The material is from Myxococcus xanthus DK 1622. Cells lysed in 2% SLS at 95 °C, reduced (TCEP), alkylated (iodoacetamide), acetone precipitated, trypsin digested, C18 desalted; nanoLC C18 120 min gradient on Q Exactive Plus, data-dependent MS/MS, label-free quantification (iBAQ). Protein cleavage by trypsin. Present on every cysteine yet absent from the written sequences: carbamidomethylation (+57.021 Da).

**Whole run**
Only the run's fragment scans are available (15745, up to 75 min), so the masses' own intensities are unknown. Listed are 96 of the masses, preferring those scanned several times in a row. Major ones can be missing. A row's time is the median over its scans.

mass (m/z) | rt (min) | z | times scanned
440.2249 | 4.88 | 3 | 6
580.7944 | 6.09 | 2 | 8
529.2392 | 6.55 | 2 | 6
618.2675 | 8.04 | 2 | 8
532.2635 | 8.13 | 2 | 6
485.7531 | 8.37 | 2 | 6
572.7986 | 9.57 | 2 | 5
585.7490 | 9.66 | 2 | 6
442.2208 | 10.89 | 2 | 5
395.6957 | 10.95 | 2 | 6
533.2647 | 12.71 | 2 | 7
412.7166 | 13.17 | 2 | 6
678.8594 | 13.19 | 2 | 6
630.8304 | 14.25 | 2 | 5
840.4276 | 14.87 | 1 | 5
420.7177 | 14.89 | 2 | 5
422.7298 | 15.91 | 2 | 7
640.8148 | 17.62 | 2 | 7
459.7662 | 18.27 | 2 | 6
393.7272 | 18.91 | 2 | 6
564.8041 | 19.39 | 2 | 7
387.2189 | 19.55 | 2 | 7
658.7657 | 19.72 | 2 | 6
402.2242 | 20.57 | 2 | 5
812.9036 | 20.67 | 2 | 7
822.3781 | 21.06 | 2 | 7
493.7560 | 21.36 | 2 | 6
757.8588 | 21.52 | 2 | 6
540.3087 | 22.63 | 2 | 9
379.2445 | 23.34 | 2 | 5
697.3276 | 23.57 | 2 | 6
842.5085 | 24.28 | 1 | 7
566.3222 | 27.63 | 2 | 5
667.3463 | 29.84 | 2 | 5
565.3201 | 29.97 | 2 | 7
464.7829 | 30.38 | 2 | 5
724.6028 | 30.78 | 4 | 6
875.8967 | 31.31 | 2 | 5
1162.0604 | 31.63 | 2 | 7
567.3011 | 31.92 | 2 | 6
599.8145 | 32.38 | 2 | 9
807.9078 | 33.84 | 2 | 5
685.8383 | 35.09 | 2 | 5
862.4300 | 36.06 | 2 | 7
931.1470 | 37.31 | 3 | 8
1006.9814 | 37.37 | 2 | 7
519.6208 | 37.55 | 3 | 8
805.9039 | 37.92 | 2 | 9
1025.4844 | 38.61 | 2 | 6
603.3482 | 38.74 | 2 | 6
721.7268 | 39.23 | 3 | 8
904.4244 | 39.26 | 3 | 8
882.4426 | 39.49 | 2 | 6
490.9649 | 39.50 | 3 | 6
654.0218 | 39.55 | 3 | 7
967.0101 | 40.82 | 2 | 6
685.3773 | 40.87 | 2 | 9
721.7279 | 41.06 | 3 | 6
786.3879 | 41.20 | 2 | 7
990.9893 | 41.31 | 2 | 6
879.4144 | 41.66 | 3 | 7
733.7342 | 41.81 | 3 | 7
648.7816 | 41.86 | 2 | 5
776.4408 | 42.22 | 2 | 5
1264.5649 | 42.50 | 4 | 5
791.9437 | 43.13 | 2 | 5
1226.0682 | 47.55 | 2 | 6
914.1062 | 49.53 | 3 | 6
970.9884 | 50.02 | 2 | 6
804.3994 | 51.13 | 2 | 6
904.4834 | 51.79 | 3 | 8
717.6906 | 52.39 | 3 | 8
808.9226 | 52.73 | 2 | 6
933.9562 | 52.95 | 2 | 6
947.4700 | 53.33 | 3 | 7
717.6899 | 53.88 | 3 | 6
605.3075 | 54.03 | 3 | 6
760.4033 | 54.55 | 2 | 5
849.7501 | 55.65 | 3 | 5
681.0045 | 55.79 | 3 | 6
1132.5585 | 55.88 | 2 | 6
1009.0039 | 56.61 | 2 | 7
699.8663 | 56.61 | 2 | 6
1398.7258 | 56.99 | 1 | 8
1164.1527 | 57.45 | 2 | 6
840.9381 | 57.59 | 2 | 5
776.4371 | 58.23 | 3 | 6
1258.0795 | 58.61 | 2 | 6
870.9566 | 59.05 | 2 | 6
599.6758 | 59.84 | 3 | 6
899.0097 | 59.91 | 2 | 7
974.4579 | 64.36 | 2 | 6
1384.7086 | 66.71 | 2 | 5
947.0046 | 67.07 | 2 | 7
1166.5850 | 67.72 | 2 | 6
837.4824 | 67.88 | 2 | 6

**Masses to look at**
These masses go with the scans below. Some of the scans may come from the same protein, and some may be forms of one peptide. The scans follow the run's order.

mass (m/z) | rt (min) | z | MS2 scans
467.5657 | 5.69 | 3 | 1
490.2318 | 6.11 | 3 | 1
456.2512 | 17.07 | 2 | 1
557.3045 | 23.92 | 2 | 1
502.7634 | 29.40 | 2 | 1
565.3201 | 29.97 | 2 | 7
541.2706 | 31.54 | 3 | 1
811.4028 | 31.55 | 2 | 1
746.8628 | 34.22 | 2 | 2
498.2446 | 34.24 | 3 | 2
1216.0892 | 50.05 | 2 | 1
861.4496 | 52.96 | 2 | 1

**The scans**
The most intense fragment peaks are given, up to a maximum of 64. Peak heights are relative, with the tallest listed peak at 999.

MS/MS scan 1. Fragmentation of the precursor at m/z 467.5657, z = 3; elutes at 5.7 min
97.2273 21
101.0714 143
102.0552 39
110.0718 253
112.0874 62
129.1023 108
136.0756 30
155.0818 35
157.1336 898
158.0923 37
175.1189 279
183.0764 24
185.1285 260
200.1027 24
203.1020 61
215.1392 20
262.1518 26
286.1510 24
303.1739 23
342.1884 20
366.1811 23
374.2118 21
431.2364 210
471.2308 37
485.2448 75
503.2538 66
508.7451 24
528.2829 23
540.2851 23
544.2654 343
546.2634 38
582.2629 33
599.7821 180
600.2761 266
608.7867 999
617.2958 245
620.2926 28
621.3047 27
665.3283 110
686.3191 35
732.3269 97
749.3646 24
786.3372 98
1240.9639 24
Putative IDs:
- ALEAQRDADQQR	0.99
Assigned peaks: 608.7867: y10++, 157.1336: a2, 544.2654: y9++, 175.1189: y1, 600.2761: y5-NH3, 185.1285: b2, 617.2958: y5, 431.2364: y3, 599.7821: y10-H2O++, 101.0714: imm. Q, 665.3283: y11++, 732.3269: y6, 485.2448: int(EAQR), 112.0874: imm. R-NH3, 102.0552: imm. E, 546.2634: y4, 471.2308: int(AQRD), 158.0923: y1-NH3, 286.1510: y2-NH3, 508.7451: y8++, 200.1027: int(AQ), 303.1739: y2

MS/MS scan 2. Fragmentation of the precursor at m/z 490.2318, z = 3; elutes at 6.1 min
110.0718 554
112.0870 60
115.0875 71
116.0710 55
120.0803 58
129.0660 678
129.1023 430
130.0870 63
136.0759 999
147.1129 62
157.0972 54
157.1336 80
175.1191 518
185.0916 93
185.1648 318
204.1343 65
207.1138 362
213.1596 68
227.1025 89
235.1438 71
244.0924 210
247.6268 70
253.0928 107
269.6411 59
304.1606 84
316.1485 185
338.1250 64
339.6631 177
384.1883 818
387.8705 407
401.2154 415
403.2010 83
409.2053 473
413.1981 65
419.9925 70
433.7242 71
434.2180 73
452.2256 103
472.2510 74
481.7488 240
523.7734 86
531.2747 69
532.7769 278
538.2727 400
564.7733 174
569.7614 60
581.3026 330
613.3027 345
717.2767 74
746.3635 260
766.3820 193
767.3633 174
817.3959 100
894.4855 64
Putative IDs:
- GADPSM(ox)KIDHPER	0.99
Assigned peaks: 384.1883: y3-NH3, 129.0660: b2, 110.0718: imm. H, 175.1191: y1, 409.2053: y10+++, 401.2154: y3, 538.2727: y4, 613.3027: y10++, 581.3026: y10-CH4SO++, 532.7769: y9-CH4SO++, 244.0924: b3, 766.3820: y6, 564.7733: y9++, 253.0928: int(DH), 185.0916: int(PS), 227.1025: int(PE), 304.1606: y2, 894.4855: y7, 112.0870: imm. R-NH3, 269.6411: y4++, 157.0972: int(PS-CO)

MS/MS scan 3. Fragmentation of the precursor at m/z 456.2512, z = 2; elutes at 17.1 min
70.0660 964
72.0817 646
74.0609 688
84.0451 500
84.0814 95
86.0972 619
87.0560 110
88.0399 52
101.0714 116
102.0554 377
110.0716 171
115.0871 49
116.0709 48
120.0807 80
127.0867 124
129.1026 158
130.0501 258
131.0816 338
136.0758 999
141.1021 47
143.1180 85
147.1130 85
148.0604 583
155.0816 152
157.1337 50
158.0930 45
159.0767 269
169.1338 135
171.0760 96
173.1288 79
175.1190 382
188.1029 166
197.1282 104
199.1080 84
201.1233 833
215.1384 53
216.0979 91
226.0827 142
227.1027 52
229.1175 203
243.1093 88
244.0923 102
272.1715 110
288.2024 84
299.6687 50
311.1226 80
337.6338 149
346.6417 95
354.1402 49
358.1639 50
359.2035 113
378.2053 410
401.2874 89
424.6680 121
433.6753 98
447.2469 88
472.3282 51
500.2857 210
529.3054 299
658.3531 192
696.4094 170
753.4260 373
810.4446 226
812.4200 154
Putative IDs:
- VGPEGLSPR	0.99
Assigned peaks: 70.0660: imm. P, 72.0817: imm. V, 86.0972: imm. L/I, 84.0451: imm. E-H2O, 378.2053: y7++, 175.1190: y1, 102.0554: imm. E, 529.3054: y5, 658.3531: y6, 129.1026: a2, 812.4200: y8, 359.2035: y3, 272.1715: y2, 447.2469: p-H2O++, 158.0930: y1-NH3

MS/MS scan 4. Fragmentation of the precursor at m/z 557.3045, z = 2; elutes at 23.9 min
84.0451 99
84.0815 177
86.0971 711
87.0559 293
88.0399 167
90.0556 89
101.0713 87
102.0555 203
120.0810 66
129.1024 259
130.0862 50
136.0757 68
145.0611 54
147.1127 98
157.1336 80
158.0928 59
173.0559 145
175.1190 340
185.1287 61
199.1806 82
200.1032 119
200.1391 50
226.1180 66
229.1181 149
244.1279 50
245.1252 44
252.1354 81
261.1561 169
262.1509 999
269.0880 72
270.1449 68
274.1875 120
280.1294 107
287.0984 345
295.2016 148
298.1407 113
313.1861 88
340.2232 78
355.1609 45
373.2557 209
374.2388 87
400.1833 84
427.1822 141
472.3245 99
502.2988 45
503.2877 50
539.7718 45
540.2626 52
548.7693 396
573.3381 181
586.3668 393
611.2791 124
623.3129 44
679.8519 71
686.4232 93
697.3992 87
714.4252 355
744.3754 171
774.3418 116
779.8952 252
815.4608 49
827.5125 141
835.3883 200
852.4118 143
Putative IDs:
- DGNLQNVVVR	0.99
Assigned peaks: 86.0971: imm. L/I, 586.3668: y5, 714.4252: y6, 287.0984: b3, 175.1190: y1, 87.0559: imm. N, 373.2557: y3, 88.0399: a1, 173.0559: b2, 827.5125: y7, 274.1875: y2, 84.0451: imm. Q-NH3, 472.3245: y4, 313.1861: int(NVV), 101.0713: imm. Q, 697.3992: y6-NH3, 400.1833: b4, 269.0880: b3-H2O, 158.0928: y1-NH3, 145.0611: a2

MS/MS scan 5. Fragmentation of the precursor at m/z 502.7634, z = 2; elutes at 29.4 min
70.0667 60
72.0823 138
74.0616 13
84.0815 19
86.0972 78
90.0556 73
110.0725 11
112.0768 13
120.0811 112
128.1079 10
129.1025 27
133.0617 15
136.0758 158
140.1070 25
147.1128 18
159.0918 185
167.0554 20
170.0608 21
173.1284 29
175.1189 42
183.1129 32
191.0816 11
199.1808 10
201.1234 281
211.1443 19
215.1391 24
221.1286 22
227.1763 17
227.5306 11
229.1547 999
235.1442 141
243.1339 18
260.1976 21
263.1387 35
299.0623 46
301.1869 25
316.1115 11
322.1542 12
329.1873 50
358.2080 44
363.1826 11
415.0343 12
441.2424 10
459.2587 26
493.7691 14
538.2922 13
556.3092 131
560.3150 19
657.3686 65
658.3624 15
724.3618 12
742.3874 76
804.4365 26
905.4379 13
Putative IDs:
- VYWPTGPGK	0.99
Assigned peaks: 159.0918: imm. W, 136.0758: imm. Y, 235.1442: a2, 72.0823: imm. V, 556.3092: y6, 742.3874: y7, 70.0667: imm. P, 358.2080: y4, 263.1387: b2, 129.1025: y1-H2O, 459.2587: y5, 301.1869: y3, 221.1286: y5-H2O++, 84.0815: imm. K-NH3, 147.1128: y1, 538.2922: y6-H2O, 363.1826: y7-NH3++, 441.2424: y5-H2O

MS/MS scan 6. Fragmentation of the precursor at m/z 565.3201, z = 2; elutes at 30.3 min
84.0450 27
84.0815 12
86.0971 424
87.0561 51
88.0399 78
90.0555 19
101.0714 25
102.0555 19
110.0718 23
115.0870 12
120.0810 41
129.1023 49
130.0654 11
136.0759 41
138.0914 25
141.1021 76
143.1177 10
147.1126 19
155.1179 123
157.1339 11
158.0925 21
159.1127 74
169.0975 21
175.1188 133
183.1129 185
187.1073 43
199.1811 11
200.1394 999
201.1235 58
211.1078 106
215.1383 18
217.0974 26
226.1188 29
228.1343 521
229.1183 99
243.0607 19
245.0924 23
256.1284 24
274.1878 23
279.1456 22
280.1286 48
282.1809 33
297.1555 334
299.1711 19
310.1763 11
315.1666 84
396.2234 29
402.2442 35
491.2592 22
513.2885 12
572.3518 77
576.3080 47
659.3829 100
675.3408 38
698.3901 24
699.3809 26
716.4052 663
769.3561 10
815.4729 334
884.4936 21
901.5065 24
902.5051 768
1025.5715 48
Putative IDs:
- NLSVGSGLQVR	0.99
Assigned peaks: 200.1394: a2, 902.5051: y9, 716.4052: y7, 228.1343: b2, 86.0971: imm. L/I, 297.1555: b3-H2O, 815.4729: y8, 183.1129: int(LS-H2O), 175.1188: y1, 211.1078: b2-NH3, 659.3829: y6, 315.1666: b3, 572.3518: y5, 159.1127: int(SV-CO), 201.1235: int(LS), 87.0561: a1, 187.1073: int(SV), 402.2442: y3, 396.2234: b4-H2O, 84.0450: imm. Q-NH3, 699.3809: y7-NH3, 101.0714: imm. Q, 698.3901: y7-H2O, 274.1878: y2, 169.0975: int(SV-H2O), 884.4936: y9-H2O, 158.0925: y1-NH3, 299.1711: int(GLQ)

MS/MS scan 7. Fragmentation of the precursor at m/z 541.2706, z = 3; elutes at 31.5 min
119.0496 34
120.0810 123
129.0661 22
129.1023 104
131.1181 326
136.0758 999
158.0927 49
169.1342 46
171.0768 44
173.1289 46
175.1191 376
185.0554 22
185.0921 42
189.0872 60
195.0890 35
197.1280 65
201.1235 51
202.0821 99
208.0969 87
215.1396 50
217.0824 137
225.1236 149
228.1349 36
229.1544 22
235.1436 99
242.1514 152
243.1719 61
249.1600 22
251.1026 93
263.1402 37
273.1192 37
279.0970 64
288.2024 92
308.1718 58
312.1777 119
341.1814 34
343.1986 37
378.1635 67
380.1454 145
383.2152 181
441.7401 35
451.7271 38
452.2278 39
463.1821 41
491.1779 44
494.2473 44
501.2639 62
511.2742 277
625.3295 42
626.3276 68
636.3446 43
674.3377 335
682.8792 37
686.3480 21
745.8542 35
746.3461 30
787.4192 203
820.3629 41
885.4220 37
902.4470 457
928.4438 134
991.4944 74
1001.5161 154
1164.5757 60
Putative IDs:
- LQTDYVDLYQAHR	0.99
Assigned peaks: 136.0758: imm. Y, 902.4470: y7, 175.1191: y1, 674.3377: y5, 511.2742: y4, 787.4192: y6, 383.2152: y3, 1001.5161: y8, 242.1514: b2, 225.1236: b2-NH3, 380.1454: int(TDY), 217.0824: int(TD), 312.1777: y2, 235.1436: int(YV-CO), 251.1026: int(DY-CO), 378.1635: int(DYV), 279.0970: int(DY), 501.2639: y8++, 189.0872: int(TD-CO), 1164.5757: y9, 158.0927: y1-NH3, 494.2473: y4-NH3, 452.2278: y7++ M+1, 451.7271: y7++, 263.1402: int(YV), 343.1986: b3, 885.4220: y7-NH3, 745.8542: y12-H2O++, 746.3461: y12-NH3++

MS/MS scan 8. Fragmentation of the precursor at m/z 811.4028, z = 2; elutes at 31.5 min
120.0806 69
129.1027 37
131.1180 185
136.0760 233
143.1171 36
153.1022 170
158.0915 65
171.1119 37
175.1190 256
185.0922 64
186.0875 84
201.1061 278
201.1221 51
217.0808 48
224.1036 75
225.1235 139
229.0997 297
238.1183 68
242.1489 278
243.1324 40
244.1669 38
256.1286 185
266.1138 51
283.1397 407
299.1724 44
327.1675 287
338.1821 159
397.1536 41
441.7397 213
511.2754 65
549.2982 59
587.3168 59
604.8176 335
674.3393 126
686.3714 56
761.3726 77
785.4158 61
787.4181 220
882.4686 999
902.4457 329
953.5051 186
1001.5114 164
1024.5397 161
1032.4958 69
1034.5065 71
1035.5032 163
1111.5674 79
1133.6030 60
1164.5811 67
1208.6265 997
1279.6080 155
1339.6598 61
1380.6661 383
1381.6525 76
Same neutral mass as scan 7, in a different charge state and at about the same time. The peaks in common include scan 7's b2, y1, y4, y5, y6, y7, y8 and y9.
Putative IDs:
- LQTDYVDLYQAHR	0.99
Assigned peaks: 1380.6661: y11, 902.4457: y7, 242.1489: b2, 175.1190: y1, 136.0760: imm. Y, 787.4181: y6, 1001.5114: y8, 1279.6080: y10, 225.1235: b2-NH3, 674.3393: y5, 1164.5811: y9, 511.2754: y4, 158.0915: y1-NH3
Likely interfering peptide: NAPMPSAAPPEIEAAR (2+, m/z 811.40): 186.0875: b2, 283.1397: b3, 785.4158: y7, 882.4686: y8, 953.5051: y9, 1024.5397: y10, 1111.5674: y11, 1208.6265: y12, 1339.6598: y13

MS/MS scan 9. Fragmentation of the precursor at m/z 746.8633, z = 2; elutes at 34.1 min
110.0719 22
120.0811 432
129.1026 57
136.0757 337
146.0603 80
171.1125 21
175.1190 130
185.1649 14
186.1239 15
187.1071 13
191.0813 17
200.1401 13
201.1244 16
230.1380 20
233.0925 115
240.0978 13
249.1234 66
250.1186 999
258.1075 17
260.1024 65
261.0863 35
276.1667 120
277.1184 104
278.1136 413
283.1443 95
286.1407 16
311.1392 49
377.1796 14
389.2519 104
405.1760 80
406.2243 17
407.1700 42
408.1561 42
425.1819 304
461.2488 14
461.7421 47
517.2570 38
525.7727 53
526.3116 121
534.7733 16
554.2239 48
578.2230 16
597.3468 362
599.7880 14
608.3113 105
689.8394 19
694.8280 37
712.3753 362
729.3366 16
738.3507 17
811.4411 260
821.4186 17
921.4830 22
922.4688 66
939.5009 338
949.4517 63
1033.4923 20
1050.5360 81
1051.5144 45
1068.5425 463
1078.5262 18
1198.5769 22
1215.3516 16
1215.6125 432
Putative IDs:
- NYFEQVDAHLTR	0.99
Assigned peaks: 250.1186: a2, 1068.5425: y9, 1215.6125: y10, 120.0811: imm. F, 278.1136: b2, 597.3468: y5, 712.3753: y6, 939.5009: y8, 136.0757: imm. Y, 425.1819: b3, 811.4411: y7, 175.1190: y1, 526.3116: y4, 276.1667: y2, 608.3113: y10++, 389.2519: y3, 277.1184: int(FE), 283.1443: int(YF-CO), 1050.5360: y9-H2O, 405.1760: int(FEQ), 249.1234: int(FE-CO), 922.4688: y8-NH3, 260.1024: b2-H2O, 525.7727: y9-H2O++, 311.1392: int(YF), 554.2239: b4, 461.7421: y8-NH3++, 1051.5144: y9-NH3, 408.1561: b3-NH3, 407.1700: b3-H2O, 261.0863: b2-NH3, 110.0719: imm. H, 921.4830: y8-H2O, 1198.5769: y10-NH3, 689.8394: y11++, 406.2243: y7++, 258.1075: int(EQ), 738.3507: p-NH3++, 286.1407: int(VDA), 534.7733: y9++, 461.2488: y8-H2O++, 240.0978: int(EQ-H2O)

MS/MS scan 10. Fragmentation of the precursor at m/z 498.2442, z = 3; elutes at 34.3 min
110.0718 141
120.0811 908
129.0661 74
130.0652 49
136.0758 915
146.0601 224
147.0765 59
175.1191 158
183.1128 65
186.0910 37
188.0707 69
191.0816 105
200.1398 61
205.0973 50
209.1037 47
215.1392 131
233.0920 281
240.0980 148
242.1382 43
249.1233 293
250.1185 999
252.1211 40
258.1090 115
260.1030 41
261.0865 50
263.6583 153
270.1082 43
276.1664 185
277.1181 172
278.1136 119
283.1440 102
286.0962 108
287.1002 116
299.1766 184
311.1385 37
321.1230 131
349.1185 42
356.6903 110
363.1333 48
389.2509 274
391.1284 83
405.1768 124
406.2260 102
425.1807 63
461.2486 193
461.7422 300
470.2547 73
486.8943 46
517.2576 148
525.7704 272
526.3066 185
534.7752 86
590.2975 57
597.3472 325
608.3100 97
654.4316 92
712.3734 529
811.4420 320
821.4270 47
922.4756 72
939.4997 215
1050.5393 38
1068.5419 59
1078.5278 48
Same neutral mass as scan 9, at another charge and at about the same time. The peaks in common include that scan's y5, y6, y7, y7++, y8, y9, y9++ and y10++.
Putative IDs:
- NYFEQVDAHLTR	0.99
Assigned peaks: 250.1185: a2, 136.0758: imm. Y, 120.0811: imm. F, 712.3734: y6, 597.3472: y5, 811.4420: y7, 461.7422: y8-NH3++, 249.1233: int(FE-CO), 389.2509: y3, 525.7704: y9-H2O++, 939.4997: y8, 461.2486: y8-H2O++, 276.1664: y2, 526.3066: y4, 299.1766: y5++, 277.1181: int(FE), 175.1191: y1, 263.6583: y4++, 240.0980: int(EQ-H2O), 110.0718: imm. H, 215.1392: int(LT), 405.1768: int(FEQ), 278.1136: b2, 258.1090: int(EQ), 356.6903: y6++, 406.2260: y7++, 283.1440: int(YF-CO), 608.3100: y10++, 534.7752: y9++, 470.2547: y8++, 922.4756: y8-NH3, 425.1807: b3, 1068.5419: y9, 261.0865: b2-NH3, 209.1037: int(AH), 260.1030: b2-H2O, 1050.5393: y9-H2O, 311.1385: int(YF)

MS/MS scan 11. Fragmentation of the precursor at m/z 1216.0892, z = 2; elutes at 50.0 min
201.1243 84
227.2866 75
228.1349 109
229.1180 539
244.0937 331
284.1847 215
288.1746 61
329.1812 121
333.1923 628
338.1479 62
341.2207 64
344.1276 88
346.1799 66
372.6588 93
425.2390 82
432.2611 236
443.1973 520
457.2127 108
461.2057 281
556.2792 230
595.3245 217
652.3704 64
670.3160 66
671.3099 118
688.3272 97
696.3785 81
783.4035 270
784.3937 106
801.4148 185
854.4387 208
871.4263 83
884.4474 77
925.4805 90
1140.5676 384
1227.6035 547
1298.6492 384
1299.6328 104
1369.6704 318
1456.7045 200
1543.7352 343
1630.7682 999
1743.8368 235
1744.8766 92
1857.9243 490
Putative IDs:
- VEMTINLSSSAASGGTAASTYVWK	0.99
Assigned peaks: 1630.7682: y17, 333.1923: y2, 1227.6035: y12, 229.1180: b2, 443.1973: b4-H2O, 1298.6492: y13, 1140.5676: y11, 1543.7352: y16, 1369.6704: y14, 461.2057: b4, 783.4035: y6, 432.2611: y3, 1743.8368: y18, 556.2792: b5-H2O, 595.3245: y4, 854.4387: y7, 1456.7045: y15, 801.4148: b7, 329.1812: int(TIN), 671.3099: b6-NH3, 228.1349: int(IN), 784.3937: b7-NH3, 688.3272: b6, 925.4805: y8, 201.1243: a2, 871.4263: b8-NH3, 696.3785: y5, 346.1799: int(MTI), 670.3160: b6-H2O, 341.2207: int(INL)

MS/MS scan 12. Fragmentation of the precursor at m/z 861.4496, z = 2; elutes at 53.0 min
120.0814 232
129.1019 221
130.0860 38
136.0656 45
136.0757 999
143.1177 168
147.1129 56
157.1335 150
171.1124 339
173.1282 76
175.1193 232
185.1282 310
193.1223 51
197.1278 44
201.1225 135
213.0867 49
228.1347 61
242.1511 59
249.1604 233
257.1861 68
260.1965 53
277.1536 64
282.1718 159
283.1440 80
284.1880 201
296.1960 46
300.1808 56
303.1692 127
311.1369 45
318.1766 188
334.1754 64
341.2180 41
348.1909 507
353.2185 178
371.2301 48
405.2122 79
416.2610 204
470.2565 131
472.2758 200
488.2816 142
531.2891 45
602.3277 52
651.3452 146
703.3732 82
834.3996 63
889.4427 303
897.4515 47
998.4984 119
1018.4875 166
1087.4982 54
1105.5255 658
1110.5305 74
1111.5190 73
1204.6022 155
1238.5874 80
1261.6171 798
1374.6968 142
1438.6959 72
Putative IDs:
- ALYIGVSEWTADQIR	0.99
Assigned peaks: 136.0757: imm. Y, 1261.6171: y11, 1105.5255: y9, 348.1909: b3, 171.1124: int(IG), 185.1282: b2, 889.4427: y7, 249.1604: int(LY-CO), 175.1193: y1, 416.2610: y3, 143.1177: int(IG-CO), 1018.4875: y8, 1204.6022: y10, 157.1335: a2, 1374.6968: y12, 703.3732: y6, 277.1536: int(LY), 334.1754: int(YIG), 242.1511: int(QI), 602.3277: y5, 531.2891: y4

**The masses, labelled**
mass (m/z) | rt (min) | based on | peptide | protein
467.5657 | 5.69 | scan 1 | ALEAQRDADQQR | Uncharacterized protein (Q1D4U1)
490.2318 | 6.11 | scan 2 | GADPSM(ox)KIDHPER | Uncharacterized protein (Q1D4U1)
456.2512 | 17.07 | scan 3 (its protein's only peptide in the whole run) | VGPEGLSPR | FAD-binding domain protein (Q1D4E6) (rests on one peptide)
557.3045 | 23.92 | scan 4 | DGNLQNVVVR | Lipoprotein (Q1D1K7)
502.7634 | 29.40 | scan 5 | VYWPTGPGK | Oxidoreductase, aldo/keto reductase family (Q1CYB9)
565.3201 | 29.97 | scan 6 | NLSVGSGLQVR | Outer membrane protein beta-barrel domain-containing protein (Q1CVR0)
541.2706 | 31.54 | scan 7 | LQTDYVDLYQAHR | Oxidoreductase, aldo/keto reductase family (Q1CYB9)
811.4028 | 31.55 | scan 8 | LQTDYVDLYQAHR | Oxidoreductase, aldo/keto reductase family (Q1CYB9)
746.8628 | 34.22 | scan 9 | NYFEQVDAHLTR | Uncharacterized protein (Q1D4U1)
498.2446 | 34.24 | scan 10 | NYFEQVDAHLTR | Uncharacterized protein (Q1D4U1)
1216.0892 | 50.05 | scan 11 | VEMTINLSSSAASGGTAASTYVWK | Uncharacterized protein (Q1D4U1)
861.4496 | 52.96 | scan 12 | ALYIGVSEWTADQIR | Oxidoreductase, aldo/keto reductase family (Q1CYB9)

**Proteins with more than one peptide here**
- Scans 1, 2, 9, 10 and 11: 4 peptides of Uncharacterized protein (MXAN_4157, Q1D4U1). These scans cover residues 54-65, 96-107, 232-244 and 270-293 of its 329 residues.
- Scans 5, 7, 8 and 12: 3 peptides of Oxidoreductase, aldo/keto reductase family (MXAN_6482, Q1CYB9). These scans cover residues 81-89, 110-122 and 145-159 of its 332 residues.